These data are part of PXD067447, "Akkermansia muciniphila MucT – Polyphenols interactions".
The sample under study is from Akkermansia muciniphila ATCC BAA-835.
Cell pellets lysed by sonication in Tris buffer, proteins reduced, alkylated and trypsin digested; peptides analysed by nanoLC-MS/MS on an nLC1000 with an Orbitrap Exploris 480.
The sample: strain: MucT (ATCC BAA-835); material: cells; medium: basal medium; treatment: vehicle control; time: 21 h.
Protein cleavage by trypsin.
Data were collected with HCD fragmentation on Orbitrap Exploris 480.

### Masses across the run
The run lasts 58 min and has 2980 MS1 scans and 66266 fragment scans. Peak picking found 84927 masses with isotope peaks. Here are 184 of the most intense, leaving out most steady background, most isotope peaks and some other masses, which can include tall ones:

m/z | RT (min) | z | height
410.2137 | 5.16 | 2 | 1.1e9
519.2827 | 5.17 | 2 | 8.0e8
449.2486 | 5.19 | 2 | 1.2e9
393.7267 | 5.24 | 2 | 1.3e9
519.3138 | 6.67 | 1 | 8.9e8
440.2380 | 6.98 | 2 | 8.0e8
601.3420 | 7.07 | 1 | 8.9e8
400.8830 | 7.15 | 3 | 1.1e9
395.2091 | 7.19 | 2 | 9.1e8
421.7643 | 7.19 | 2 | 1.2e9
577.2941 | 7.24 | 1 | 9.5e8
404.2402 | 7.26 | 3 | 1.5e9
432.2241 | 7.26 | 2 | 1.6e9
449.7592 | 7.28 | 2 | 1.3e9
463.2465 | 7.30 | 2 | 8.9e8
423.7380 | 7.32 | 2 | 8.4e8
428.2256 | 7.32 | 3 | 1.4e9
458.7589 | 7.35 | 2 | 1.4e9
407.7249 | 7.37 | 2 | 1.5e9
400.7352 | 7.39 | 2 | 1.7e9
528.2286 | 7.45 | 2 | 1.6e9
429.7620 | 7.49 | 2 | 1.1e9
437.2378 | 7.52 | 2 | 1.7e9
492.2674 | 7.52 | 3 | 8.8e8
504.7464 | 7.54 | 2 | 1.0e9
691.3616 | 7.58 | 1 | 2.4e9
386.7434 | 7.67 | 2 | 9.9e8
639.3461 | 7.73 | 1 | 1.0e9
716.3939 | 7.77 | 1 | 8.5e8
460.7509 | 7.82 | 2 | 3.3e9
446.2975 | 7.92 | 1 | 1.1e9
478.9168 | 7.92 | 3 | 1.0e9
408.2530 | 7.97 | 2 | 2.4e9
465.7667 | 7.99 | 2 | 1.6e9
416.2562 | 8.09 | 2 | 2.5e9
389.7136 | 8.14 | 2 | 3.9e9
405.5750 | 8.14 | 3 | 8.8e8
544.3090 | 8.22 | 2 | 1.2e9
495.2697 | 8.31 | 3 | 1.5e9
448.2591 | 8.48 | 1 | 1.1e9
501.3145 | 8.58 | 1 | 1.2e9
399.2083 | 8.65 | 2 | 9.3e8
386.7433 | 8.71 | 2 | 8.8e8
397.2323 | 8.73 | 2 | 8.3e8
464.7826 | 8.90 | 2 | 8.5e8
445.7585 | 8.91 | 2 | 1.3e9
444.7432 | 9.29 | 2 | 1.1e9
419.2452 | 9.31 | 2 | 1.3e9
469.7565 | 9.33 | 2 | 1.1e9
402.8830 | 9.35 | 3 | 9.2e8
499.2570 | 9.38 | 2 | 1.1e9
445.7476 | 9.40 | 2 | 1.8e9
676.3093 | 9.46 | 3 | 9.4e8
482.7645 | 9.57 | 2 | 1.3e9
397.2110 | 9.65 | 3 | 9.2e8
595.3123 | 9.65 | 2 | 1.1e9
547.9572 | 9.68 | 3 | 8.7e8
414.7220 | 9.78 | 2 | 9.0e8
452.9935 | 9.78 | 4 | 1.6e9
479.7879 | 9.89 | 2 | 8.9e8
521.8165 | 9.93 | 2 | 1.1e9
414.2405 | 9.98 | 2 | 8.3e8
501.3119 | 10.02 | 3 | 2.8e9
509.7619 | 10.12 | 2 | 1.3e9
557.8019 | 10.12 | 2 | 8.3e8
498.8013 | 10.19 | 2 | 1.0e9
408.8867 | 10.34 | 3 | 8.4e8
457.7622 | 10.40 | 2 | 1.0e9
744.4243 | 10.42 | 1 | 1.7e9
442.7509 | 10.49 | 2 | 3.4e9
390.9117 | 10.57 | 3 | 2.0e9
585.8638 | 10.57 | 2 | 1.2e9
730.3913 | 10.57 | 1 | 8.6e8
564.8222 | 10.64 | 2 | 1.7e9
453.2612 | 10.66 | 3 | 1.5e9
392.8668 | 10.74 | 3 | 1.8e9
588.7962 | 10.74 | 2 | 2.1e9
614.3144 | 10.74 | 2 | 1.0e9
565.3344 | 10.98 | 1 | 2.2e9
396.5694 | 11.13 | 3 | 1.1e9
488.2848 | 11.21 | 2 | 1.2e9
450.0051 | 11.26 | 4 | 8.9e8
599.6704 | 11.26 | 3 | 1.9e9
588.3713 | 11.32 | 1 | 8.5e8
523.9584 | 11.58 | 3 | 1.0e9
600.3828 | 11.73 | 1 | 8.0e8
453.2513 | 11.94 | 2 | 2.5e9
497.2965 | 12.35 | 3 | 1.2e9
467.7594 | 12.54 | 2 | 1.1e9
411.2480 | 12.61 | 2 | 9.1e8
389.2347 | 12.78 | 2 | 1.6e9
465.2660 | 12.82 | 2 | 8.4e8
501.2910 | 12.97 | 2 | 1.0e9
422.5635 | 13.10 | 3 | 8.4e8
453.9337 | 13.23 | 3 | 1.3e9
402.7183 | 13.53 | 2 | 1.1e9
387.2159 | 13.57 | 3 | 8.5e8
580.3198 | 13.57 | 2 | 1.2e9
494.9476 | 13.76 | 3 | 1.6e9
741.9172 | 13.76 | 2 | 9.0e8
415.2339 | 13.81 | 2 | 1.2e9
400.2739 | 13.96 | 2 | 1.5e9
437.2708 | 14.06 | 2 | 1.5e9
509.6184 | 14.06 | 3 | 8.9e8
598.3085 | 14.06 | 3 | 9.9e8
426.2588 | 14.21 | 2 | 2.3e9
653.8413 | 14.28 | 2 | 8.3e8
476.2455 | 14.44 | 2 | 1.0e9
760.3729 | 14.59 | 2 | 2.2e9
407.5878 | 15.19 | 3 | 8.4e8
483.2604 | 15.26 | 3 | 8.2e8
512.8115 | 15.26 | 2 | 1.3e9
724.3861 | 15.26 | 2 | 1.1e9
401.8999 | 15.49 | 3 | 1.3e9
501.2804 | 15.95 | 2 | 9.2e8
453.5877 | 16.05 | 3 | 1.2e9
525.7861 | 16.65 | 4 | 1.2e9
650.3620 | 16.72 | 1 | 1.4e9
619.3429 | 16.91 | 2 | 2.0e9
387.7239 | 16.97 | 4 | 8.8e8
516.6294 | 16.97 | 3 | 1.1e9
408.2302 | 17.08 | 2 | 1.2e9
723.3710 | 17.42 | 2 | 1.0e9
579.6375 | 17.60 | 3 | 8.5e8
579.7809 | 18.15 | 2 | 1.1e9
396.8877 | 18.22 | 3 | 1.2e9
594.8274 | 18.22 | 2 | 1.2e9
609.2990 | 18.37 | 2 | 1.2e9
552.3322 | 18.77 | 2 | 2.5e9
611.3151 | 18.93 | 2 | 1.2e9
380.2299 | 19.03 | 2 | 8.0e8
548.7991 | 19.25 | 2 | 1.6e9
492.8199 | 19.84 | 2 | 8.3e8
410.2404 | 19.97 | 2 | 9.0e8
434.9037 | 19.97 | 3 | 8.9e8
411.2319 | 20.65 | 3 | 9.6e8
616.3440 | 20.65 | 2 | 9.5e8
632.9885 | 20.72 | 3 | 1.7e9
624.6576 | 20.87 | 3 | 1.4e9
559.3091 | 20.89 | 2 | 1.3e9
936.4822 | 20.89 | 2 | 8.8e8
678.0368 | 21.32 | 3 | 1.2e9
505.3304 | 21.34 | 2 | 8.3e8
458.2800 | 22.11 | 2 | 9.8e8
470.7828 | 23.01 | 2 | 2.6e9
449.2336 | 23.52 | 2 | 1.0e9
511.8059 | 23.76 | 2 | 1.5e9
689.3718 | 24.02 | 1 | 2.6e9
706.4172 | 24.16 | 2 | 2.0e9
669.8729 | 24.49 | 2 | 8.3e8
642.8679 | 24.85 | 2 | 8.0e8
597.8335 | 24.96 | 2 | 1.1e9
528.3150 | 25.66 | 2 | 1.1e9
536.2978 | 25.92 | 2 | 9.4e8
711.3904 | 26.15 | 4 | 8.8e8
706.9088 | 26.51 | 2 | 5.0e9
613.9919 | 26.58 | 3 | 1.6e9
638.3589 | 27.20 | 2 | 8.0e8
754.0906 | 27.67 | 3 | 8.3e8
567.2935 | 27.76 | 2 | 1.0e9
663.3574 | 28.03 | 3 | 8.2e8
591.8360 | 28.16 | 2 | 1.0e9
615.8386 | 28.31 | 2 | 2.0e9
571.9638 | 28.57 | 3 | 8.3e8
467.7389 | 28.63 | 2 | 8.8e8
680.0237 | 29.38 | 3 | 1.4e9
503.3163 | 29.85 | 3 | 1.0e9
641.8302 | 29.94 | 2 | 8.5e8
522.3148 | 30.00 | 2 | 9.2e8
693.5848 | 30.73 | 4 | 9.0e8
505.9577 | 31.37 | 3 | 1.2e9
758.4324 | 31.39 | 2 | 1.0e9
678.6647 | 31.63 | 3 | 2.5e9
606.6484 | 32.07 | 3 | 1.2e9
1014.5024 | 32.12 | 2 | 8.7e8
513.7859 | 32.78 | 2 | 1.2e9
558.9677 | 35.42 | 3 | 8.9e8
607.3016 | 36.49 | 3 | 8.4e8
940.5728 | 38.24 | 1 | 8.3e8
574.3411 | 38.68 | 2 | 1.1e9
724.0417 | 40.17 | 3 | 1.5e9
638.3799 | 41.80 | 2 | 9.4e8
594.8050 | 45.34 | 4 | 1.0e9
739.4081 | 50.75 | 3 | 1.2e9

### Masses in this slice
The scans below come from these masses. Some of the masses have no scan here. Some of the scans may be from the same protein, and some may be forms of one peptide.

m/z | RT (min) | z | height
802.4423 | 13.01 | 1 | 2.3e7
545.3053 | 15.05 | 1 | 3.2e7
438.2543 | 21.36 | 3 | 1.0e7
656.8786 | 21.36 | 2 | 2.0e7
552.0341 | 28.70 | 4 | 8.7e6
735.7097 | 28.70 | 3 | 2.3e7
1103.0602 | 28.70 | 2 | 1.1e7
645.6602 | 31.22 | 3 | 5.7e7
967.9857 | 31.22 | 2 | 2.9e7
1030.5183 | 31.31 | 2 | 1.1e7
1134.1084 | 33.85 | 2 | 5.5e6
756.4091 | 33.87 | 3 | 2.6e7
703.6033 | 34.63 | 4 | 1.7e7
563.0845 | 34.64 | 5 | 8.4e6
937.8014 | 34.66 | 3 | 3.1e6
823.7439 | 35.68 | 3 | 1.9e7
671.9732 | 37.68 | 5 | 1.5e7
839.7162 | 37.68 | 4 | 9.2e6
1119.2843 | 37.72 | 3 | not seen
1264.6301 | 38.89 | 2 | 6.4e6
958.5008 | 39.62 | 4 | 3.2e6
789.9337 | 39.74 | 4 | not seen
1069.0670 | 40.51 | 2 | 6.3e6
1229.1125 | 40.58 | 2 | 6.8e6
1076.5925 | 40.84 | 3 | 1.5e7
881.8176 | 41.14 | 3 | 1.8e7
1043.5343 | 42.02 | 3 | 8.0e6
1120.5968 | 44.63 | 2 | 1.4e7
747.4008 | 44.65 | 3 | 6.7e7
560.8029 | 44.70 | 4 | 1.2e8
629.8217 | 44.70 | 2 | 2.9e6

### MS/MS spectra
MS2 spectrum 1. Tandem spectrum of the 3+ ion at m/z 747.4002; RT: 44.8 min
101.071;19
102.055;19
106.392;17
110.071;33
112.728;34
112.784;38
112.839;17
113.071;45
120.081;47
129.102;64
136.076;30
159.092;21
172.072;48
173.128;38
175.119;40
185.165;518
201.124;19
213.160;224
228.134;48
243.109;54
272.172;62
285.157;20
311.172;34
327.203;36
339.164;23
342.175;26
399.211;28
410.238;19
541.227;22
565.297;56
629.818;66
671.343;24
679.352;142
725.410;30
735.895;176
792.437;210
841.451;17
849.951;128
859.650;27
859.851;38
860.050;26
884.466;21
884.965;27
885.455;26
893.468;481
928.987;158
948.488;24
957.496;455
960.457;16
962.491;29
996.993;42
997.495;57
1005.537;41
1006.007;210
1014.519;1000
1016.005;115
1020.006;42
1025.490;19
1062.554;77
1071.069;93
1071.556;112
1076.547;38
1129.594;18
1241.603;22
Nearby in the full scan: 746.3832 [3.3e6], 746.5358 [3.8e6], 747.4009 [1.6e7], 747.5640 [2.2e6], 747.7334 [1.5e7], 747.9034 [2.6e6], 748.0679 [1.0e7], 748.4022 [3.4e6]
Peptide call: VLNGASDLLVEAFGEIGRHSR, 99%
Marked peaks: 175.119 = y_1; 399.211 = y_3; 725.410 = y_6; 1129.594 = y_10; 565.297 = y_10^2; 629.818 = y_11^2; 679.352 = y_12^2; 735.895 = y_13^2; 792.437 = y_14^2; 849.951 = y_15^2; 893.468 = y_16^2; 928.987 = y_17^2; 957.496 = y_18^2; 1014.519 = y_19^2; 1071.069 = y_20^2; 213.160 = b_2; 327.203 = b_3; 1241.603 = y_11-NH3; 884.466 = y_16-H2O^2; 948.488 = y_18-H2O^2; 1006.007 = y_19-NH3^2; 1062.554 = y_20-NH3^2; 185.165 = a_2; 172.072 = int NG; 228.134 = int LN; 243.109 = int NGA; 285.157 = int LNG; 102.055 = imm(E); 110.071 = imm(H); 120.081 = imm(F); 884.965 = y_16-H2O^2 M+1

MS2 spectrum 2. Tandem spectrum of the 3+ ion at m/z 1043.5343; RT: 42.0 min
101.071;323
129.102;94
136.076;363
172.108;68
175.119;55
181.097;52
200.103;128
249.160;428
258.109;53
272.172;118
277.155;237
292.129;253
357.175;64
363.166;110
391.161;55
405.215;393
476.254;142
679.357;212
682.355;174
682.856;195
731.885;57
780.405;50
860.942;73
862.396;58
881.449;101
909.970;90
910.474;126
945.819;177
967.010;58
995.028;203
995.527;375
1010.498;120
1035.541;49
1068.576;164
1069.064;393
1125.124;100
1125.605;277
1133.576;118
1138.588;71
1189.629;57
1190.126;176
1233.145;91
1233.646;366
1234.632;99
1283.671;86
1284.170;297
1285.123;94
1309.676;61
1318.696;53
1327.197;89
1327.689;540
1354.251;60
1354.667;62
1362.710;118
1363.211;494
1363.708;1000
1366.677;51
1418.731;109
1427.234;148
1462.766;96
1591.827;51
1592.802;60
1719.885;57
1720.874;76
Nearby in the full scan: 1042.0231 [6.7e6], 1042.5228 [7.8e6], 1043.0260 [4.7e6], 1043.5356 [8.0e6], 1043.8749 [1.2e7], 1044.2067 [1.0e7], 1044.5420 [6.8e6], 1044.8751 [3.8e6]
Peptide call: IYQASTSELFGLVQEVPQKETTPFYPR, 99%
Marked peaks: 175.119 = y_1; 272.172 = y_2; 679.357 = y_5; 780.405 = y_6; 881.449 = y_7; 1010.498 = y_8; 1138.588 = y_9; 1363.708 = y_11; 682.355 = y_11^2; 1462.766 = y_12; 731.885 = y_12^2; 1591.827 = y_13; 1719.885 = y_14; 909.970 = y_15^2; 995.028 = y_17^2; 1068.576 = y_18^2; 1125.124 = y_19^2; 1189.629 = y_20^2; 1233.145 = y_21^2; 1283.671 = y_22^2; 1327.197 = y_23^2; 1362.710 = y_24^2; 277.155 = b_2; 405.215 = b_3; 476.254 = b_4; 862.396 = b_8-H2O; 249.160 = a_2; 172.108 = int QA-CO; 200.103 = int QA; 258.109 = int QE; 292.129 = int YQ; 357.175 = int VQE; 363.166 = int YQA; 101.071 = imm(Q); 136.076 = imm(Y); 682.856 = y_11^2 M+1; 910.474 = y_15^2 M+1; 995.527 = y_17^2 M+1; 1720.874 = y_14 M+1

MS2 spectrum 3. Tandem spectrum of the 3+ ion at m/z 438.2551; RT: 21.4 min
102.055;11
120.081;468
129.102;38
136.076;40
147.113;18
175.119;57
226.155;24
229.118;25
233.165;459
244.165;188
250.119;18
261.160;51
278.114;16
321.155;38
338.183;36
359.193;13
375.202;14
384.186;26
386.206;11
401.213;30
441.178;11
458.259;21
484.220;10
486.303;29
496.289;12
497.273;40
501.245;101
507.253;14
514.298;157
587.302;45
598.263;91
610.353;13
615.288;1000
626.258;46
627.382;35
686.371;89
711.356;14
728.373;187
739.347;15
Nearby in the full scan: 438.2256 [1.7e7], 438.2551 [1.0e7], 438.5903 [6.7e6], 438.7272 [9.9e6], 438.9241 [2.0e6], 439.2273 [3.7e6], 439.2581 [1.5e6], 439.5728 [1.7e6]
Peptide call: KTGNILVEVDPK, 99%
Marked peaks: 147.113 = y_1; 244.165 = y_2; 359.193 = y_3; 458.259 = y_4; 587.302 = y_5; 686.371 = y_6; 401.213 = b_4; 514.298 = b_5; 627.382 = b_6; 129.102 = y_1-H2O; 226.155 = y_2-H2O; 384.186 = b_4-NH3; 496.289 = b_5-H2O; 497.273 = b_5-NH3; 610.353 = b_6-NH3; 486.303 = a_5; 102.055 = imm(E)

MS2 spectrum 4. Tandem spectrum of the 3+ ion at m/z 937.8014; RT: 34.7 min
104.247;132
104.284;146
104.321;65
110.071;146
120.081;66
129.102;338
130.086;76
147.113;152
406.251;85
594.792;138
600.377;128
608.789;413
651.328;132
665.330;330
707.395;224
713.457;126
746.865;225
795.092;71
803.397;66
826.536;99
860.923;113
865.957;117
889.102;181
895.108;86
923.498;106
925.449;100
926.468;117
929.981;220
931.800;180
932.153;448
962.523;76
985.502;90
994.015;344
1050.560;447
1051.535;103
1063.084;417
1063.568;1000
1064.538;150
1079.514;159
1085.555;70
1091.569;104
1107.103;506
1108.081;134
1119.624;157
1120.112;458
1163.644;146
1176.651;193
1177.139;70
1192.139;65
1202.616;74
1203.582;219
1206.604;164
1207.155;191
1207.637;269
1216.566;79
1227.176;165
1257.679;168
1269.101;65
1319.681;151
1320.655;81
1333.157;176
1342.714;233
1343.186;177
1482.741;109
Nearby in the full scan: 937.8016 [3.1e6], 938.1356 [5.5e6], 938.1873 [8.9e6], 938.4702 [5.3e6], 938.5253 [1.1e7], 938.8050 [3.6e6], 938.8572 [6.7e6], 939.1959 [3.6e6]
Peptide call: SSSFNTGRIEHLYLDEWVRDMKK, 90%
Marked peaks: 147.113 = y_1; 406.251 = y_3; 962.523 = y_7; 1091.569 = y_8; 1206.604 = y_9; 1319.681 = y_10; 1482.741 = y_11; 1079.514 = b_10; 1216.566 = b_11; 608.789 = b_11^2; 665.330 = b_12^2; 746.865 = b_13^2; 803.397 = b_14^2; 860.923 = b_15^2; 925.449 = b_16^2; 1203.582 = b_20^2; 1269.101 = b_21^2; 1333.157 = b_22^2; 129.102 = y_1-H2O; 130.086 = y_1-NH3; 594.792 = y_9-H2O^2; 651.328 = y_10-H2O^2; 1085.555 = y_17-H2O^2; 931.800 = parent-H2O^3; 110.071 = imm(H); 120.081 = imm(F)

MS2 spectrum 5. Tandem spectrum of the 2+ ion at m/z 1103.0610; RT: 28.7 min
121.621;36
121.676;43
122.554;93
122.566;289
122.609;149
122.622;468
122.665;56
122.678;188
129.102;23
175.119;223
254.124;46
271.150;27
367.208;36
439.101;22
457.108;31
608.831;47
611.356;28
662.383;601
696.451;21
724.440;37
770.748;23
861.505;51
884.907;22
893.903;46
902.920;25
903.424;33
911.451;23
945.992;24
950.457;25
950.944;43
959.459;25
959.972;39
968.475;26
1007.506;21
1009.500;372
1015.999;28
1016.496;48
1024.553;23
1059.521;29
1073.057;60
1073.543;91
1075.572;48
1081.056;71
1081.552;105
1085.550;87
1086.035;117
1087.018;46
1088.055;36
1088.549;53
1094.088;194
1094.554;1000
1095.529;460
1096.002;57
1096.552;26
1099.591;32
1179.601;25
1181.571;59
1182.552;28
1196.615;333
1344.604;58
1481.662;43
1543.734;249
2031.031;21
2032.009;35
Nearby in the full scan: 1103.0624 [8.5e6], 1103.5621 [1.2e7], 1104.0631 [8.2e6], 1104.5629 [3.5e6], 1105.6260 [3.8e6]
Peptide call: NRLINLHYGDMTDSSSLIR, 99%
Marked peaks: 175.119 = y_1; 662.383 = y_6; 1009.500 = y_9; 1344.604 = y_12; 1481.662 = y_13; 911.451 = y_16^2; 271.150 = b_2; 611.356 = b_5; 724.440 = b_6; 861.505 = b_7; 1024.553 = b_8; 1196.615 = b_10; 1543.734 = b_13; 902.920 = b_16^2; 959.459 = b_17^2; 2031.031 = b_18; 1015.999 = b_18^2; 254.124 = b_2-NH3; 367.208 = b_3-NH3; 1179.601 = b_10-NH3; 893.903 = b_16-H2O^2; 950.457 = b_17-H2O^2; 950.944 = b_17-NH3^2; 1007.506 = b_18-NH3^2; 696.451 = a_6; 1094.554 = parent-NH3^2; 903.424 = b_16^2 M+1; 1016.496 = b_18^2 M+1

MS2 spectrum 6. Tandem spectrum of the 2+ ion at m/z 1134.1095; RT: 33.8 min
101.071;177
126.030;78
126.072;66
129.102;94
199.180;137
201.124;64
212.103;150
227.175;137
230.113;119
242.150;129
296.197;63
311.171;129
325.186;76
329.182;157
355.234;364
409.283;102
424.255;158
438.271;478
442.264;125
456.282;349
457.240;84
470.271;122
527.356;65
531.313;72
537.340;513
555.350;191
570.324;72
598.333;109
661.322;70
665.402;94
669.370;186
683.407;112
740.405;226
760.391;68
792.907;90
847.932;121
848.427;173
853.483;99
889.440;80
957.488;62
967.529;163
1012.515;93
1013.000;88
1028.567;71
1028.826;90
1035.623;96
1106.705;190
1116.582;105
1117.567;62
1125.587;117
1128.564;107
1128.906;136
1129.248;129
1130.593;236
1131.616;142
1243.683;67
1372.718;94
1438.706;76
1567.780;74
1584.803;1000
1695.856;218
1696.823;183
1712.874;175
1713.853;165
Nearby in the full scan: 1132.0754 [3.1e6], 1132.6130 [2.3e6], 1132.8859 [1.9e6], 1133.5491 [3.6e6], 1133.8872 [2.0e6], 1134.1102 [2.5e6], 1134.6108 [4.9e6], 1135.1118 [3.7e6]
Peptide call: IIQTVQPDEIYNLAAQSHVK, 99%
Marked peaks: 470.271 = y_4; 598.333 = y_5; 669.370 = y_6; 740.405 = y_7; 853.483 = y_8; 967.529 = y_9; 1130.593 = y_10; 1243.683 = y_11; 1372.718 = y_12; 1584.803 = y_14; 792.907 = y_14^2; 1712.874 = y_15; 227.175 = b_2; 355.234 = b_3; 456.282 = b_4; 555.350 = b_5; 683.407 = b_6; 129.102 = y_1-H2O; 1567.780 = y_14-NH3; 1695.856 = y_15-NH3; 847.932 = y_15-H2O^2; 848.427 = y_15-NH3^2; 1012.515 = y_18-NH3^2; 438.271 = b_4-H2O; 537.340 = b_5-H2O; 665.402 = b_6-H2O; 199.180 = a_2; 527.356 = a_5; 1125.587 = parent-NH3^2; 201.124 = int TV; 212.103 = int QT-H2O; 230.113 = int QT; 242.150 = int IQ; 311.171 = int QTV-H2O; 325.186 = int VQP; 329.182 = int QTV; 442.264 = int IQTV; 457.240 = int QTVQ; 101.071 = imm(Q)

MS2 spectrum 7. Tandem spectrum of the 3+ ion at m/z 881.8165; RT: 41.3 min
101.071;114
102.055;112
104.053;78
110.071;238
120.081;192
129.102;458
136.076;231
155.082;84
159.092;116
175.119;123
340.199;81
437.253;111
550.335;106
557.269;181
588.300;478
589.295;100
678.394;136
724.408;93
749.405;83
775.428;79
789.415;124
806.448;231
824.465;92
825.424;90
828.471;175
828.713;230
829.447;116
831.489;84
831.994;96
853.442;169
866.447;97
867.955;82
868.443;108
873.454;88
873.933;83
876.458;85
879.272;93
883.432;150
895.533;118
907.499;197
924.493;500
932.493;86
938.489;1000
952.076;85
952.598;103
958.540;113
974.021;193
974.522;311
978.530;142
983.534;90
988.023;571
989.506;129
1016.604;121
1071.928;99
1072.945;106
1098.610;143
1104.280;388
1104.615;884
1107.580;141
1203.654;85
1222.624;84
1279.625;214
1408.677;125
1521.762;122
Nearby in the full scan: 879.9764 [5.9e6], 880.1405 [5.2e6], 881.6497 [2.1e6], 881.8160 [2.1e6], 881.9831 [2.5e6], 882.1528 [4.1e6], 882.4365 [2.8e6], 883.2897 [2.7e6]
Peptide call: unidentified

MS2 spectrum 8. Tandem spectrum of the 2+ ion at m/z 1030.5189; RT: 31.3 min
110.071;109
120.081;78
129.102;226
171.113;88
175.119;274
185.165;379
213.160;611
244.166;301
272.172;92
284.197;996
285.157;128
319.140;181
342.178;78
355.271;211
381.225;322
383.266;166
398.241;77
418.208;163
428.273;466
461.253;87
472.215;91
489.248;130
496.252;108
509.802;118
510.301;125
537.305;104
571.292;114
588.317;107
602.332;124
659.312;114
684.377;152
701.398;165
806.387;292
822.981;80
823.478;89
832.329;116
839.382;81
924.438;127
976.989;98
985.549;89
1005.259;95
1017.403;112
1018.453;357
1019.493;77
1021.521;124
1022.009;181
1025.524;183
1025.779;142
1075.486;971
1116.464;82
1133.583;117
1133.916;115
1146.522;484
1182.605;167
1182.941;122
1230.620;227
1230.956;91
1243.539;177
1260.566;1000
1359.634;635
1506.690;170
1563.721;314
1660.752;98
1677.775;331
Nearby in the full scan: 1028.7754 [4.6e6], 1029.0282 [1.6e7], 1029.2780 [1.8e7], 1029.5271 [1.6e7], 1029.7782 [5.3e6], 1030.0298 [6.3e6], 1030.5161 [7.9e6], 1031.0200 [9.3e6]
Peptide call: IVAVNGFVNAGPDFYDHPK, 99%
Marked peaks: 244.166 = y_2; 381.225 = y_3; 496.252 = y_4; 659.312 = y_5; 806.387 = y_6; 1075.486 = y_9; 1146.522 = y_10; 1260.566 = y_11; 1359.634 = y_12; 1506.690 = y_13; 1563.721 = y_14; 1677.775 = y_15; 839.382 = y_15^2; 924.438 = y_17^2; 213.160 = b_2; 284.197 = b_3; 383.266 = b_4; 701.398 = b_7; 985.549 = b_10; 129.102 = y_1-H2O; 1243.539 = y_11-NH3; 1660.752 = y_15-NH3; 537.305 = b_6-NH3; 684.377 = b_7-NH3; 185.165 = a_2; 355.271 = a_4; 1022.009 = parent-NH3^2; 171.113 = int VA; 285.157 = int AVN; 319.140 = int NGF; 342.178 = int AVNG; 418.208 = int VNGF; 110.071 = imm(H); 120.081 = imm(F)

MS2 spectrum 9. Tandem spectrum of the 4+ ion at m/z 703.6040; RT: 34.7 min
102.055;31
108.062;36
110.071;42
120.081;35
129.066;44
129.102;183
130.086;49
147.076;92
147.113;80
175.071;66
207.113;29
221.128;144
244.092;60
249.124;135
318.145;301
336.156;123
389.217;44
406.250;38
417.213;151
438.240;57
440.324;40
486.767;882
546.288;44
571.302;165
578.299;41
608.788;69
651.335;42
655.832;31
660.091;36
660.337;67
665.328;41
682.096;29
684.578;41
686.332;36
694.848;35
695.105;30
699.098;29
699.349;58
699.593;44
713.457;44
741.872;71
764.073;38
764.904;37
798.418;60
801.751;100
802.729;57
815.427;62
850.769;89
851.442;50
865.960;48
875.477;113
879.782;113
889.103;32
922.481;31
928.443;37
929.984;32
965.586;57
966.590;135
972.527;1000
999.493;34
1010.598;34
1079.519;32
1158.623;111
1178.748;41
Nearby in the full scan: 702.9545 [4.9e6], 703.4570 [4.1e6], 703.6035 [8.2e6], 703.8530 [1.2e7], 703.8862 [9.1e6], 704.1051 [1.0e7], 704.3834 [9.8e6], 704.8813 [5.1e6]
The same neutral mass as scan 4, at another charge and at about the same time. Recurring here: that scan's b_10, b_11^2, b_12^2, y_1 and y_3.
Peptide call: SSSFNTGRIEHLYLDEWVRDMKK, 90%
Marked peaks: 147.113 = y_1; 406.250 = y_3; 546.288 = y_8^2; 660.337 = y_10^2; 741.872 = y_11^2; 798.418 = y_12^2; 578.299 = y_13^3; 801.751 = y_19^3; 850.769 = y_20^3; 879.782 = y_21^3; 660.091 = y_21^4; 175.071 = b_2; 1079.519 = b_10; 608.788 = b_11^2; 665.328 = b_12^2; 802.729 = b_20^3; 889.103 = b_22^3; 129.102 = y_1-H2O; 130.086 = y_1-NH3; 389.217 = y_3-NH3; 651.335 = y_10-H2O^2; 244.092 = b_3-H2O; 147.076 = a_2; 699.098 = parent-H2O^4; 699.349 = parent-NH3^4; 571.302 = int EWVR; 102.055 = imm(E); 110.071 = imm(H); 120.081 = imm(F); 699.593 = parent-NH3^4 M+1
Probable co-eluting peptide: TFSVPPGFQSALR/2 at m/z 703.88, with 249.124 = b_2; 336.156 = b_3; 875.477 = y_8; 972.527 = y_9; 1158.623 = y_11

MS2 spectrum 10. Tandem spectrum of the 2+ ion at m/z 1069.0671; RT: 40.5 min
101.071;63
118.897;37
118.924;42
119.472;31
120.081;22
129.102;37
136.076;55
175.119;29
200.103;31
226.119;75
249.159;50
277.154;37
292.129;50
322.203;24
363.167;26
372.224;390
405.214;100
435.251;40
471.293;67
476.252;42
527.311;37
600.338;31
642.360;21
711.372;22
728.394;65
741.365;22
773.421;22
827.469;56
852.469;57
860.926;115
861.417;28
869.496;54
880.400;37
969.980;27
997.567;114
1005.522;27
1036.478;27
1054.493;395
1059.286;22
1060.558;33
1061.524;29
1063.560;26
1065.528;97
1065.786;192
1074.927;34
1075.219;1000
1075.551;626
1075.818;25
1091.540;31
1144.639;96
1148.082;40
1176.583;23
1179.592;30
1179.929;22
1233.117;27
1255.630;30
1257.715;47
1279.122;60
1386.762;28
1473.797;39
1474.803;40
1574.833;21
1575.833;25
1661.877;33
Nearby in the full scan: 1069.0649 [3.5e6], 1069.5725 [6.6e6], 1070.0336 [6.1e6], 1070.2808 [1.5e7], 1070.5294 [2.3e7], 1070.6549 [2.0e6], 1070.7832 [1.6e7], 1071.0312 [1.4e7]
Against scan 2, the neutral mass is about 991.46 Da lighter. The peaks in common include that scan's b_2, b_3 and b_4. Shifted by that mass: that scan's y_12 to 471.293 (y_4 here).
Peptide call: IYQASTSELFGLVQEVPQK, 99%
Marked peaks: 372.224 = y_3; 471.293 = y_4; 600.338 = y_5; 728.394 = y_6; 827.469 = y_7; 997.567 = y_9; 1144.639 = y_10; 1257.715 = y_11; 1386.762 = y_12; 1473.797 = y_13; 1574.833 = y_14; 1661.877 = y_15; 277.154 = b_2; 405.214 = b_3; 476.252 = b_4; 880.400 = b_8; 129.102 = y_1-H2O; 711.372 = y_6-NH3; 249.159 = a_2; 1060.558 = parent-NH3^2; 363.167 = int YQA; 101.071 = imm(Q); 120.081 = imm(F); 136.076 = imm(Y); 1474.803 = y_13 M+1; 1575.833 = y_14 M+1

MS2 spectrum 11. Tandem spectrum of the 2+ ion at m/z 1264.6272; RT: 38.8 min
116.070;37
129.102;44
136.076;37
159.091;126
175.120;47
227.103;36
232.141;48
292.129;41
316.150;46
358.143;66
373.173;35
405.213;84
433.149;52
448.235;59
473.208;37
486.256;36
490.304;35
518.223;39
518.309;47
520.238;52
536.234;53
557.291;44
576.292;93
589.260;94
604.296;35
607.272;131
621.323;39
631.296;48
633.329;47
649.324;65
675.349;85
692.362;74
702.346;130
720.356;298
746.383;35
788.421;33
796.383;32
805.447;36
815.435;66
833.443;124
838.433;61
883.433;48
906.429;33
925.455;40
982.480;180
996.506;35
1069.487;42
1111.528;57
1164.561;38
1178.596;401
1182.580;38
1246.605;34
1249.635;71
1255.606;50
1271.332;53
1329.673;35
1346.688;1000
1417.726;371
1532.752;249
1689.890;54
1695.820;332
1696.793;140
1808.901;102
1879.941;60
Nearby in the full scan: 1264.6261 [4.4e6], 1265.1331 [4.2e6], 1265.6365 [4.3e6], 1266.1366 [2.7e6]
Peptide call: LSDLGYAIYDAPAPVGSYVQC(+71.04)VR, 75%
Marked peaks: 175.120 = y_1; 448.235 = y_3; 576.292 = y_4; 838.433 = y_6; 925.455 = y_7; 982.480 = y_8; 1178.596 = y_10; 1249.635 = y_11; 1346.688 = y_12; 1417.726 = y_13; 1532.752 = y_14; 1695.820 = y_15; 1808.901 = y_16; 1879.941 = y_17; 1164.561 = y_21^2; 316.150 = b_3; 486.256 = b_5; 649.324 = b_6; 720.356 = b_7; 833.443 = b_8; 996.506 = b_9; 1111.528 = b_10; 1182.580 = b_11; 1329.673 = y_12-NH3; 702.346 = b_7-H2O; 815.435 = b_8-H2O; 621.323 = a_6; 692.362 = a_7; 805.447 = a_8; 292.129 = int GYA; 373.173 = int SDLG; 405.213 = int LGYA; 136.076 = imm(Y)

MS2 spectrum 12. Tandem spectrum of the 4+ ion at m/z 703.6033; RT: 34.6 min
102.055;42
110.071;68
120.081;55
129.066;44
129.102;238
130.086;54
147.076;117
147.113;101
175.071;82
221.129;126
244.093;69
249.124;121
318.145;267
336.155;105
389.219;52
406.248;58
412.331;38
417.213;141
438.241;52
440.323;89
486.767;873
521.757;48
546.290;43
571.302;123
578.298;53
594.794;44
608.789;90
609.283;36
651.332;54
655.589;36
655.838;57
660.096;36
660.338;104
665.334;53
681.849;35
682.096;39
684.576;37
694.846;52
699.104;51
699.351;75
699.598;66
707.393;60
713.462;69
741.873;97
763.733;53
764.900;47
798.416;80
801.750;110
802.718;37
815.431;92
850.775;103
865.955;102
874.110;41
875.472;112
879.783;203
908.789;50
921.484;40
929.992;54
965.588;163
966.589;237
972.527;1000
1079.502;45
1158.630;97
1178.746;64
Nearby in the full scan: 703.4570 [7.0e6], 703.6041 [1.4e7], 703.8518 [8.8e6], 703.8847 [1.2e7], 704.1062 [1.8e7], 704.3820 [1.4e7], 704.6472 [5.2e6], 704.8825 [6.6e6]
The same neutral mass as scan 4, at another charge and at about the same time. Recurring here: scan 4's b_10, b_11^2, b_12^2, y_1 and y_3.
Peptide call: SSSFNTGRIEHLYLDEWVRDMKK, 99%
Marked peaks: 147.113 = y_1; 406.248 = y_3; 546.290 = y_8^2; 660.338 = y_10^2; 741.873 = y_11^2; 798.416 = y_12^2; 578.298 = y_13^3; 763.733 = y_18^3; 801.750 = y_19^3; 850.775 = y_20^3; 879.783 = y_21^3; 908.789 = y_22^3; 681.849 = y_22^4; 175.071 = b_2; 1079.502 = b_10; 608.789 = b_11^2; 665.334 = b_12^2; 802.718 = b_20^3; 129.102 = y_1-H2O; 130.086 = y_1-NH3; 389.219 = y_3-NH3; 594.794 = y_9-H2O^2; 651.332 = y_10-H2O^2; 244.093 = b_3-H2O; 147.076 = a_2; 699.104 = parent-H2O^4; 699.351 = parent-NH3^4; 571.302 = int EWVR; 102.055 = imm(E); 110.071 = imm(H); 120.081 = imm(F); 682.096 = y_22^4 M+1; 699.598 = parent-NH3^4 M+1
Probable co-eluting peptide: TFSVPPGFQSALR/2 at m/z 703.88, with 249.124 = b_2; 336.155 = b_3; 875.472 = y_8; 972.527 = y_9; 1158.630 = y_11

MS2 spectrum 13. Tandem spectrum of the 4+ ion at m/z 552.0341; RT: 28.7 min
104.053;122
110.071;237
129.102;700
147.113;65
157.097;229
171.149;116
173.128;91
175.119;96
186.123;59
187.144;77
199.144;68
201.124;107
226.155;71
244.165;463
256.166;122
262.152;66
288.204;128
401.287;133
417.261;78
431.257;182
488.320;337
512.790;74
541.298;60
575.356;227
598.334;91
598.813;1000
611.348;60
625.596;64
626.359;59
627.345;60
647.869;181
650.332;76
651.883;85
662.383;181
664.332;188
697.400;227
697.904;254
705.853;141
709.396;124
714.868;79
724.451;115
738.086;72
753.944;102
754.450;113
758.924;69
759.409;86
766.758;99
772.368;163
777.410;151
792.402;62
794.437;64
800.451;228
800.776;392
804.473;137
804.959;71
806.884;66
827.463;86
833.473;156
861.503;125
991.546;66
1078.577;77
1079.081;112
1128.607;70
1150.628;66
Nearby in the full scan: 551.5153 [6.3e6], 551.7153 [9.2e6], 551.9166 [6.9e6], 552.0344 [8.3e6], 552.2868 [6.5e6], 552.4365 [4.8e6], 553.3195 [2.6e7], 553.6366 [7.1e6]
The same neutral mass as scan 5, at another charge and at about the same time. Recurring here: that scan's b_6, b_7, y_1 and y_6.
Peptide call: NRLINLHYGDMTDSSSLIR, 99%
Marked peaks: 175.119 = y_1; 288.204 = y_2; 401.287 = y_3; 488.320 = y_4; 575.356 = y_5; 662.383 = y_6; 777.410 = y_7; 724.451 = b_6; 861.503 = b_7; 431.257 = b_7^2; 512.790 = b_8^2; 541.298 = b_9^2; 598.813 = b_10^2; 664.332 = b_11^2; 772.368 = b_13^2; 759.409 = y_7-H2O; 705.853 = b_12-H2O^2; 806.884 = b_14-H2O^2; 173.128 = int SL-CO; 201.124 = int SL; 104.053 = imm(M); 110.071 = imm(H)

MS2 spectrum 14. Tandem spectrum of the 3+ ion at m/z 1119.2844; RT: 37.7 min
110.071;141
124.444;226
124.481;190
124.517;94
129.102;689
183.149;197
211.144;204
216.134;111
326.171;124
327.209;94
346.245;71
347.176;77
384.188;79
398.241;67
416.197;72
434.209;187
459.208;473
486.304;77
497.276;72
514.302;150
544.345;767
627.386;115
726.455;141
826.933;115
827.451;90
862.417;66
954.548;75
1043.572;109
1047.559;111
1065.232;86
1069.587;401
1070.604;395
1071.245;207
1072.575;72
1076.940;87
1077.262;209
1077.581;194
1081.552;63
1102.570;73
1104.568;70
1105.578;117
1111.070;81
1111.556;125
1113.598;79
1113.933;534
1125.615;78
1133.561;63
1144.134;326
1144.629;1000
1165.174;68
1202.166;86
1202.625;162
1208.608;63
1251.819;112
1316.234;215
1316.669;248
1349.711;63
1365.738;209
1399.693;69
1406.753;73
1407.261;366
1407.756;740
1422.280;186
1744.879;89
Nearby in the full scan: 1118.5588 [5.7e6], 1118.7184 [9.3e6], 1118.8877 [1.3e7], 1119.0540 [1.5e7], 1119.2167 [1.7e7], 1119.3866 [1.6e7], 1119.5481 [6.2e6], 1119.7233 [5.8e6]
Peptide call: KTGNILVEVDPKYFRPAEVEQLLGDPTKAK, 90%
Marked peaks: 346.245 = y_3; 544.345 = y_5; 1070.604 = y_10; 1144.134 = y_20^2; 514.302 = b_5; 627.386 = b_6; 726.455 = b_7; 954.548 = b_9; 1069.587 = b_10; 1406.753 = b_25^2; 129.102 = y_1-H2O; 384.188 = b_4-NH3; 497.276 = b_5-NH3; 486.304 = a_5; 1113.598 = parent-NH3^3; 398.241 = int GNIL

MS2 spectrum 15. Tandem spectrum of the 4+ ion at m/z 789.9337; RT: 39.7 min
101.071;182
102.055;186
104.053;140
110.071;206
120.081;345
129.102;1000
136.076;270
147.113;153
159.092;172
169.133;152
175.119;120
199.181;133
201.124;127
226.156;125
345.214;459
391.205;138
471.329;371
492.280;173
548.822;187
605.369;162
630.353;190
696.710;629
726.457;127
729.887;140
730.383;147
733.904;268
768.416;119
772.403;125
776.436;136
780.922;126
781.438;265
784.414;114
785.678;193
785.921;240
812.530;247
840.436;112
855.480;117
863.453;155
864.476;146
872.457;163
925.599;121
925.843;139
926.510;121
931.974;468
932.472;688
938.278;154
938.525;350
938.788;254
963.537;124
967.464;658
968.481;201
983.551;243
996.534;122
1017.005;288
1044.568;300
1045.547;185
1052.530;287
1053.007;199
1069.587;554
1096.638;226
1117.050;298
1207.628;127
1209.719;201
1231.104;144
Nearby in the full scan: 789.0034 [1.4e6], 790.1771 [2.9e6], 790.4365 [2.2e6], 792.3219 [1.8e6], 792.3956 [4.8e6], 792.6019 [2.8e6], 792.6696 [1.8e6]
Relative to scan 14, this peptide measures about 199.13 Da lighter. Shared peaks include that scan's b_7 and b_10. Moved by the same mass, divided by the ion's charge: that scan's y_5 to 345.214 (y_3 here), y_20^2 to 1044.568 (y_18^2 here).
Peptide call: KTGNILVEVDPKYFRPAEVEQLLGDPTK, 90%
Marked peaks: 147.113 = y_1; 345.214 = y_3; 630.353 = y_6; 931.974 = y_16^2; 1044.568 = y_18^2; 696.710 = y_18^3; 726.457 = b_7; 855.480 = b_8; 1069.587 = b_10; 1207.628 = b_21^2; 129.102 = y_1-H2O; 768.416 = y_14-NH3^2; 785.678 = parent-NH3^4; 101.071 = imm(Q); 102.055 = imm(E); 120.081 = imm(F); 136.076 = imm(Y); 932.472 = y_16^2 M+1

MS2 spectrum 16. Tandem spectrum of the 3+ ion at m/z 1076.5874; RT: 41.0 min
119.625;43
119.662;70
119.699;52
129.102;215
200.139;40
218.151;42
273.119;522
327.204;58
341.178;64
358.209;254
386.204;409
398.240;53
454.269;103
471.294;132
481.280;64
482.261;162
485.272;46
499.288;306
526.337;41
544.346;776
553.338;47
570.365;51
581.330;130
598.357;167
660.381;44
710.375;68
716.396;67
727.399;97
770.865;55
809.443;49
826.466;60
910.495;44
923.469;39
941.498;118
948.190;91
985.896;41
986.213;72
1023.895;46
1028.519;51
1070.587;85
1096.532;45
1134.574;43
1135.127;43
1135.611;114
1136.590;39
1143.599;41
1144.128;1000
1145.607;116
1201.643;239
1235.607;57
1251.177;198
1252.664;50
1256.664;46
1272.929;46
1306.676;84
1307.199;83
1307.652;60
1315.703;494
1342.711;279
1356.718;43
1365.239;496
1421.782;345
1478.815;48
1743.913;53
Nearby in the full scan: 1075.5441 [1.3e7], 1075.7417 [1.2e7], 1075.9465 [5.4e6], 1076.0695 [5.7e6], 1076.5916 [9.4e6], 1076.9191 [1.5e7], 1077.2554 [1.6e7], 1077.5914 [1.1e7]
Compared with scan 14, this peptide measures about 128.09 Da lighter. Shared peaks include scan 14's y_5 and y_20^2. Moved by the same mass: that scan's b_5 to 386.204 (b_4 here), b_6 to 499.288 (b_5 here), b_7 to 598.357 (b_6 here), b_9 to 826.466 (b_8 here), b_10 to 941.498 (b_9 here).
Peptide call: TGNILVEVDPKYFRPAEVEQLLGDPTKAK, 90%
Marked peaks: 218.151 = y_2; 544.346 = y_5; 716.396 = y_7; 1144.128 = y_20^2; 1201.643 = y_21^2; 1251.177 = y_22^2; 1315.703 = y_23^2; 1365.239 = y_24^2; 1421.782 = y_25^2; 1023.895 = y_27^3; 273.119 = b_3; 386.204 = b_4; 499.288 = b_5; 598.357 = b_6; 727.399 = b_7; 826.466 = b_8; 941.498 = b_9; 1143.599 = b_20^2; 1256.664 = b_22^2; 1342.711 = b_24^2; 129.102 = y_1-H2O; 200.139 = y_2-H2O; 526.337 = y_5-H2O; 1135.127 = y_20-H2O^2; 1135.611 = y_20-NH3^2; 1307.199 = y_23-NH3^2; 1356.718 = y_24-NH3^2; 481.280 = b_5-H2O; 482.261 = b_5-NH3; 581.330 = b_6-NH3; 710.375 = b_7-NH3; 809.443 = b_8-NH3; 358.209 = a_4; 471.294 = a_5; 570.365 = a_6; 1070.587 = parent-H2O^3; 327.204 = int PTK; 398.240 = int GNIL

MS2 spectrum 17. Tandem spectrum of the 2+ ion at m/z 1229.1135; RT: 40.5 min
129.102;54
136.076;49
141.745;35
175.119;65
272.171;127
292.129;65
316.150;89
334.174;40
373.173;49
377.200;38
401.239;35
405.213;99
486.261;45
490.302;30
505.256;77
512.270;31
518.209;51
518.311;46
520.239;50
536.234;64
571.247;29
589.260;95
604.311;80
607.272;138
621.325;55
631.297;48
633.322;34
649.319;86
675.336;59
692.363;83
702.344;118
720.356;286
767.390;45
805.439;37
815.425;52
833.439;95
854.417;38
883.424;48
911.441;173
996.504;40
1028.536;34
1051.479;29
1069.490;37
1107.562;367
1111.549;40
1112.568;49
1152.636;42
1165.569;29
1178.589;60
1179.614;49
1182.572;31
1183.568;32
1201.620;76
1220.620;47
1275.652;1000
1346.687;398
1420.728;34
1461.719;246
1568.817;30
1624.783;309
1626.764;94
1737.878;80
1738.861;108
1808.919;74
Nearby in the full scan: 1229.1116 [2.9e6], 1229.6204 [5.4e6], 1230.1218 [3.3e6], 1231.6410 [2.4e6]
Peptide call: LSDLGYAIYDAPAPVGSYVQCVR, 99%
Marked peaks: 175.119 = y_1; 377.200 = y_3; 505.256 = y_4; 767.390 = y_6; 854.417 = y_7; 911.441 = y_8; 1107.562 = y_10; 1178.589 = y_11; 1275.652 = y_12; 1346.687 = y_13; 1461.719 = y_14; 1624.783 = y_15; 1737.878 = y_16; 1808.919 = y_17; 316.150 = b_3; 486.261 = b_5; 649.319 = b_6; 720.356 = b_7; 833.439 = b_8; 996.504 = b_9; 1182.572 = b_11; 702.344 = b_7-H2O; 815.425 = b_8-H2O; 621.325 = a_6; 692.363 = a_7; 292.129 = int GYA; 334.174 = int LGY; 373.173 = int SDLG; 405.213 = int LGYA; 136.076 = imm(Y); 1183.568 = b_11 M+1

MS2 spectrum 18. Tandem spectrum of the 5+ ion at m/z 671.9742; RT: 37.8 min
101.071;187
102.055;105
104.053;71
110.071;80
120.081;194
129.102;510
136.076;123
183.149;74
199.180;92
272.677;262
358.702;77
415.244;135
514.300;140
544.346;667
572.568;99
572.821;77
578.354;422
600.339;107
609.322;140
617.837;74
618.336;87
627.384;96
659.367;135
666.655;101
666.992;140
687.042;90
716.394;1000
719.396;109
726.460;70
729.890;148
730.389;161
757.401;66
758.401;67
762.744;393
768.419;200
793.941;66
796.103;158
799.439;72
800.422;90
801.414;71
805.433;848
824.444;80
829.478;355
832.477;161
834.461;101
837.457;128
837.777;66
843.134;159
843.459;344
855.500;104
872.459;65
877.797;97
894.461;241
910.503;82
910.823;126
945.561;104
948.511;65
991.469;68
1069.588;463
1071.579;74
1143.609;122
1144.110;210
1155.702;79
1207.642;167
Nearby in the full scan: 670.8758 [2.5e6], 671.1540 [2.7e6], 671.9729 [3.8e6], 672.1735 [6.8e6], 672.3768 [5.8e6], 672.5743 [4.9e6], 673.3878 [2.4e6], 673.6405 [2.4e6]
Same neutral mass as scan 14, in a different charge state and at about the same time. Recurring here: scan 14's b_5, b_6, b_7, b_10, y_5 and y_20^2.
Peptide call: KTGNILVEVDPKYFRPAEVEQLLGDPTKAK, 90%
Marked peaks: 544.346 = y_5; 272.677 = y_5^2; 659.367 = y_6; 716.394 = y_7; 358.702 = y_7^2; 829.478 = y_8; 415.244 = y_8^2; 600.339 = y_11^2; 1144.110 = y_20^2; 834.461 = y_22^3; 910.503 = y_24^3; 514.300 = b_5; 627.384 = b_6; 726.460 = b_7; 855.500 = b_8; 1069.588 = b_10; 1143.609 = b_20^2; 762.744 = b_20^3; 1207.642 = b_21^2; 805.433 = b_21^3; 843.134 = b_22^3; 129.102 = y_1-H2O; 793.941 = b_14-H2O^2; 872.459 = b_15-NH3^2; 101.071 = imm(Q); 102.055 = imm(E); 120.081 = imm(F); 136.076 = imm(Y)
Probable co-eluting peptide: STPLLLEVSGLSK/2 at m/z 672.39, with 719.396 = y_7; 832.477 = y_8; 945.561 = y_9; 1155.702 = y_11

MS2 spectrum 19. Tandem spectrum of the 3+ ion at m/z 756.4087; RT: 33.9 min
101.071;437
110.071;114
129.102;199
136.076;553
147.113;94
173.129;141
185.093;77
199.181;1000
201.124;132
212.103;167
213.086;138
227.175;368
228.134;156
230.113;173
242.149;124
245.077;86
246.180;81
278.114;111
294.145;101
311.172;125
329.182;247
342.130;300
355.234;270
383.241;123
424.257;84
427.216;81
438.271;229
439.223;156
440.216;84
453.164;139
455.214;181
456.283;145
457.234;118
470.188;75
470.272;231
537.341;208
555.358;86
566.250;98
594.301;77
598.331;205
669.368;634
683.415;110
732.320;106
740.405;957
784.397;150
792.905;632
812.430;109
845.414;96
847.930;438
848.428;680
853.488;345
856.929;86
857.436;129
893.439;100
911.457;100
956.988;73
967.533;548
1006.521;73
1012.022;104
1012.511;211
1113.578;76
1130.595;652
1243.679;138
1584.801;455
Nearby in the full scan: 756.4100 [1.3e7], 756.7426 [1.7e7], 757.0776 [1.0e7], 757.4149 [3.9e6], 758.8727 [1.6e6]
The same neutral mass as scan 6, at another charge and at about the same time. The peaks in common include scan 6's y_6, y_7, y_8, y_9, y_10, y_11, y_14 and y_14^2.
Peptide call: IIQTVQPDEIYNLAAQSHVK, 99%
Marked peaks: 147.113 = y_1; 246.180 = y_2; 383.241 = y_3; 470.272 = y_4; 598.331 = y_5; 669.368 = y_6; 740.405 = y_7; 853.488 = y_8; 967.533 = y_9; 1130.595 = y_10; 1243.679 = y_11; 1584.801 = y_14; 792.905 = y_14^2; 856.929 = y_15^2; 956.988 = y_17^2; 227.175 = b_2; 355.234 = b_3; 456.283 = b_4; 683.415 = b_6; 129.102 = y_1-H2O; 1113.578 = y_10-NH3; 784.397 = y_14-NH3^2; 847.930 = y_15-H2O^2; 848.428 = y_15-NH3^2; 1012.022 = y_18-H2O^2; 1012.511 = y_18-NH3^2; 438.271 = b_4-H2O; 537.341 = b_5-H2O; 1006.521 = b_9-H2O; 199.181 = a_2; 173.129 = int TV-CO; 185.093 = int PD-CO; 201.124 = int TV; 212.103 = int QT-H2O; 213.086 = int PD; 228.134 = int VQ; 230.113 = int QT; 242.149 = int IQ; 245.077 = int DE; 278.114 = int YN; 311.172 = int QTV-H2O; 329.182 = int QTV; 342.130 = int PDE; 440.216 = int VQPD; 455.214 = int PDEI; 470.188 = int QPDE; 732.320 = int PDEIYN; 101.071 = imm(Q); 110.071 = imm(H); 136.076 = imm(Y); 857.436 = y_15^2 M+1

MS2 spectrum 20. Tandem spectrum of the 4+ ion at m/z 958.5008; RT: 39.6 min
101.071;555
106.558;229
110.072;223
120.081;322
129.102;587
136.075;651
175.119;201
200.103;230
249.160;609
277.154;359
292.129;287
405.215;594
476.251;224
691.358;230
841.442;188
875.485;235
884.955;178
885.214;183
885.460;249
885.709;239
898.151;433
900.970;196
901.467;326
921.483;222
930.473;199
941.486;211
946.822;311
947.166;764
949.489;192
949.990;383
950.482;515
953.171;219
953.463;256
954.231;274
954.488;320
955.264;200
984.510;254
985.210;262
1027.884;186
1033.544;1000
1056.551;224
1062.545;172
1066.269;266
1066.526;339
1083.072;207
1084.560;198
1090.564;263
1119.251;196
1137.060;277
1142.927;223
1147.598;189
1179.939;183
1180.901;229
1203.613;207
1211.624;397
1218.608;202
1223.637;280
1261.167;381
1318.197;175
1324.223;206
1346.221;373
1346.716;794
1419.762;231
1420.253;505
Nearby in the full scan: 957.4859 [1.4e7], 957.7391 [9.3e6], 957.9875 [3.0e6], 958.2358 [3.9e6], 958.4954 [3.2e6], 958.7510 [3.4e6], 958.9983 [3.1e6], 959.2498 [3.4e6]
Against scan 2, the neutral mass is about 702.39 Da heavier. Recurring here: scan 2's b_2, b_3 and b_4. Moved by the same mass, divided by the ion's charge: that scan's y_11^2 to 1033.544 (y_18^2 here), y_12^2 to 1083.072 (y_19^2 here), y_15^2 to 1261.167 (y_22^2 here), y_17^2 to 1346.221 (y_24^2 here), y_18^2 to 1419.762 (y_25^2 here).
Peptide call: IYQASTSELFGLVQEVPQKETTPFYPRSPYGVAK, 90%
Marked peaks: 691.358 = y_12^2; 1033.544 = y_18^2; 1083.072 = y_19^2; 1147.598 = y_20^2; 1211.624 = y_21^2; 1261.167 = y_22^2; 1346.221 = y_24^2; 1419.762 = y_25^2; 946.822 = y_25^3; 984.510 = y_26^3; 1056.551 = y_28^3; 1119.251 = y_30^3; 1142.927 = y_31^3; 277.154 = b_2; 405.215 = b_3; 476.251 = b_4; 1066.526 = b_28^3; 129.102 = y_1-H2O; 249.160 = a_2; 954.231 = parent-NH3^4; 101.071 = imm(Q); 120.081 = imm(F); 136.075 = imm(Y); 954.488 = parent-NH3^4 M+1; 1346.716 = y_24^2 M+1; 1420.253 = y_25^2 M+1

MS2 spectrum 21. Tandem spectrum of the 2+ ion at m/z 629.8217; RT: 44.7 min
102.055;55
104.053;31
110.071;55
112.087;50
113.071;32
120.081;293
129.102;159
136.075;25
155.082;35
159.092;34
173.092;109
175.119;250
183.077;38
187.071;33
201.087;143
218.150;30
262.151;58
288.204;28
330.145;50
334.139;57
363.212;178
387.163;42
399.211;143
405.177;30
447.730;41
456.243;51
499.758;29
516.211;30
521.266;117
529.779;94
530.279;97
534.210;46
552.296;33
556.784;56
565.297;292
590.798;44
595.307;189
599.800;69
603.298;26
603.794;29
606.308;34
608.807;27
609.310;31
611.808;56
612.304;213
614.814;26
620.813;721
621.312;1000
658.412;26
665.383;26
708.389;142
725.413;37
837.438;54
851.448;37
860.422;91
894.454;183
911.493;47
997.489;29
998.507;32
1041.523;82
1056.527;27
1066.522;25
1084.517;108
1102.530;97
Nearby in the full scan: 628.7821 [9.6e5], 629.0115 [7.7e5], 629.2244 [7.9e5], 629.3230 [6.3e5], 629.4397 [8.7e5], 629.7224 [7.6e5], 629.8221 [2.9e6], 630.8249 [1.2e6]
Compared with scan 1, the neutral mass is about 981.55 Da lighter. The peaks in common include that scan's y_1, y_3, y_6 and y_10^2.
Peptide call: EAFGEIGRHSR, 99%
Marked peaks: 175.119 = y_1; 262.151 = y_2; 399.211 = y_3; 725.413 = y_6; 363.212 = y_6^2; 456.243 = y_8^2; 529.779 = y_9^2; 565.297 = y_10^2; 201.087 = b_2; 405.177 = b_4; 860.422 = b_8; 997.489 = b_9; 1084.517 = b_10; 595.307 = y_5-NH3; 708.389 = y_6-NH3; 837.438 = y_7-NH3; 894.454 = y_8-NH3; 447.730 = y_8-NH3^2; 1041.523 = y_9-NH3; 521.266 = y_9-NH3^2; 556.784 = y_10-NH3^2; 183.077 = b_2-H2O; 330.145 = b_3-H2O; 387.163 = b_4-H2O; 516.211 = b_5-H2O; 102.055 = a_1; 173.092 = a_2; 1056.527 = a_10; 620.813 = parent-H2O^2; 187.071 = int GE; 334.139 = int FGE; 110.071 = imm(H); 112.087 = imm(R-NH3); 120.081 = imm(F); 530.279 = y_9^2 M+1; 621.312 = parent-H2O^2 M+1

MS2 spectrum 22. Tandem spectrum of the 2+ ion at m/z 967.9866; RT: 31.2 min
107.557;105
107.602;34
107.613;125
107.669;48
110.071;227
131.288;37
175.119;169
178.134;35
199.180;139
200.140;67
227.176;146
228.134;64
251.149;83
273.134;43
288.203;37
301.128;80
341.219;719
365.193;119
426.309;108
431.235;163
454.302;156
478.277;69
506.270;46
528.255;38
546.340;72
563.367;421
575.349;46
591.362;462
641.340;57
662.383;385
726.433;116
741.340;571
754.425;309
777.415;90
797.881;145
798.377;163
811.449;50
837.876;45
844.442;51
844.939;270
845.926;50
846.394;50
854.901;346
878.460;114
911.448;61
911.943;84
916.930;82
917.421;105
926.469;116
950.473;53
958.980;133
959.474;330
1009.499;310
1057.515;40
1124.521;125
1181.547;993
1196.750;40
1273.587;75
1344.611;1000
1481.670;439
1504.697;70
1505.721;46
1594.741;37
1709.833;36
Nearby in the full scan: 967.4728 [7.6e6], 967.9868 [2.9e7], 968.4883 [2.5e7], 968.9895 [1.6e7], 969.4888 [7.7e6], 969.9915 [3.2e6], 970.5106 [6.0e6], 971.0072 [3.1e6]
Against scan 13, the neutral mass is about 270.15 Da lighter. The peaks in common include scan 13's y_1, y_2, y_5, y_6 and y_7. Moved by the same mass: scan 13's b_6 to 454.302 (b_4 here), b_7 to 591.362 (b_5 here).
Peptide call: LINLHYGDMTDSSSLIR, 99%
Marked peaks: 175.119 = y_1; 288.203 = y_2; 575.349 = y_5; 662.383 = y_6; 777.415 = y_7; 878.460 = y_8; 1009.499 = y_9; 1124.521 = y_10; 1181.547 = y_11; 1344.611 = y_12; 1481.670 = y_13; 741.340 = y_13^2; 1594.741 = y_14; 797.881 = y_14^2; 854.901 = y_15^2; 911.448 = y_16^2; 227.176 = b_2; 341.219 = b_3; 454.302 = b_4; 591.362 = b_5; 754.425 = b_6; 811.449 = b_7; 926.469 = b_8; 1057.515 = b_9; 1273.587 = b_11; 846.394 = y_15-NH3^2; 199.180 = a_2; 426.309 = a_4; 563.367 = a_5; 726.433 = a_6; 958.980 = parent-H2O^2; 959.474 = parent-NH3^2; 200.140 = int IN-CO; 228.134 = int IN; 251.149 = int LH; 273.134 = int HY-CO; 301.128 = int HY; 365.193 = int NLH; 478.277 = int INLH; 528.255 = int NLHY; 110.071 = imm(H); 798.377 = y_14^2 M+1; 911.943 = y_16^2 M+1

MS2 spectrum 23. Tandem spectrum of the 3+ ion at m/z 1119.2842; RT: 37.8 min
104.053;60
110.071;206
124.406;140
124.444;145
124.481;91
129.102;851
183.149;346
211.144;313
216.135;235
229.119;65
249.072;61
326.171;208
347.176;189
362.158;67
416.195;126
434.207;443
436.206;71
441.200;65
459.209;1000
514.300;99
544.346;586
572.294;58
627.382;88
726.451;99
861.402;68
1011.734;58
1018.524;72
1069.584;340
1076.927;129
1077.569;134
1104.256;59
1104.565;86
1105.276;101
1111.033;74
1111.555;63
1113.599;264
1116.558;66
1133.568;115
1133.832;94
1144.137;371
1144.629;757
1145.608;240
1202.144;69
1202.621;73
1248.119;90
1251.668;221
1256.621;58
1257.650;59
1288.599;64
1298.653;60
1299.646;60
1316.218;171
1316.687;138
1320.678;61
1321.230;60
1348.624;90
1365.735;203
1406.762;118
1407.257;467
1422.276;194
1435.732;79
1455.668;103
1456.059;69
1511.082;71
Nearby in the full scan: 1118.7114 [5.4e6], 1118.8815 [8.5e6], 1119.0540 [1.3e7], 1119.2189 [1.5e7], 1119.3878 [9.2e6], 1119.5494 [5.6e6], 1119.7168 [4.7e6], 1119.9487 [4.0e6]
Same precursor as scan 14 and at about the same time. The peaks in common include scan 14's b_5, b_6, b_7, b_10, b_25^2, y_5 and y_20^2.
Peptide call: KTGNILVEVDPKYFRPAEVEQLLGDPTKAK, 60%
Marked peaks: 544.346 = y_5; 1144.137 = y_20^2; 514.300 = b_5; 627.382 = b_6; 726.451 = b_7; 1069.584 = b_10; 1406.762 = b_25^2; 129.102 = y_1-H2O; 1113.599 = parent-NH3^3; 1144.629 = y_20^2 M+1

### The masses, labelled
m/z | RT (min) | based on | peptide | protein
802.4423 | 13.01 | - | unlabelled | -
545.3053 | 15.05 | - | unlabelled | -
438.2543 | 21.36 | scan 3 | KTGNILVEVDPK | gmd
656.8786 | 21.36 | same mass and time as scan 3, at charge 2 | KTGNILVEVDPK | gmd
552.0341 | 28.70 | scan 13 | NRLINLHYGDMTDSSSLIR | gmd
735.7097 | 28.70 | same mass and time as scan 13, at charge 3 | NRLINLHYGDMTDSSSLIR | gmd
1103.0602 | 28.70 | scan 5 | NRLINLHYGDMTDSSSLIR | gmd
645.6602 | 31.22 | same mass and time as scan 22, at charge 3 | LINLHYGDMTDSSSLIR | gmd
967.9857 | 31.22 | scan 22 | LINLHYGDMTDSSSLIR | gmd
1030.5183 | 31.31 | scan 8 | IVAVNGFVNAGPDFYDHPK | Endoribonuclease L-PSP (B2UMG7)
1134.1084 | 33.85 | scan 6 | IIQTVQPDEIYNLAAQSHVK | gmd
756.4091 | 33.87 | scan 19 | IIQTVQPDEIYNLAAQSHVK | gmd
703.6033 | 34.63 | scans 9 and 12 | SSSFNTGRIEHLYLDEWVRDMKK | gmd
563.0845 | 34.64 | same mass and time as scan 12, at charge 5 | SSSFNTGRIEHLYLDEWVRDMKK | gmd
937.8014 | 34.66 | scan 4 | SSSFNTGRIEHLYLDEWVRDMKK | gmd
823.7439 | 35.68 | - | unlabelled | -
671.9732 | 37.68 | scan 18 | KTGNILVEVDPKYFRPAEVEQLLGDPTKAK | gmd
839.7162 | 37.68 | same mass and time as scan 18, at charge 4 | KTGNILVEVDPKYFRPAEVEQLLGDPTKAK | gmd
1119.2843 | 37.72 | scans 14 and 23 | KTGNILVEVDPKYFRPAEVEQLLGDPTKAK | gmd
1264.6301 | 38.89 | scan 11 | LSDLGYAIYDAPAPVGSYVQC(+71.04)VR (uncertain) | Endoribonuclease L-PSP (B2UMG7), if the peptide is right
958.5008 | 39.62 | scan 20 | IYQASTSELFGLVQEVPQKETTPFYPRSPYGVAK | gmd
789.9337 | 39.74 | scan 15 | KTGNILVEVDPKYFRPAEVEQLLGDPTK | gmd
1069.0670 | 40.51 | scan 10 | IYQASTSELFGLVQEVPQK | gmd
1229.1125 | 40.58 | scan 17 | LSDLGYAIYDAPAPVGSYVQCVR | Endoribonuclease L-PSP (B2UMG7)
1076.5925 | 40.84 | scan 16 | TGNILVEVDPKYFRPAEVEQLLGDPTKAK | gmd
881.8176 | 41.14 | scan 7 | unlabelled | -
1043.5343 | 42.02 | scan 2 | IYQASTSELFGLVQEVPQKETTPFYPR | gmd
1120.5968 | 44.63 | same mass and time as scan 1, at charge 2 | VLNGASDLLVEAFGEIGRHSR | Endoribonuclease L-PSP (B2UMG7)
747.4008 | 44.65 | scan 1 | VLNGASDLLVEAFGEIGRHSR | Endoribonuclease L-PSP (B2UMG7)
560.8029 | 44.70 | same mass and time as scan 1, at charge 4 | VLNGASDLLVEAFGEIGRHSR | Endoribonuclease L-PSP (B2UMG7)
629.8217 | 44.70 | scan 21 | EAFGEIGRHSR | Endoribonuclease L-PSP (B2UMG7)

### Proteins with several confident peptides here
- Scans 1, 8, 17 and 21: 4 peptides of Endoribonuclease L-PSP (Amuc_1705, B2UMG7). These scans cover residues 11-33 and 93-132 of its 156 residues. Scan 11 may belong here too.
- Scans 2, 3, 4, 5, 6, 9, 10, 12, 13, 14, 15, 16, 18, 19, 20 and 22: 11 peptides of GDP-mannose 4,6-dehydratase (gmd, B2URI9). These scans cover residues 36-97, 132-165 and 293-322 of its 355 residues. Scan 23 may belong here too.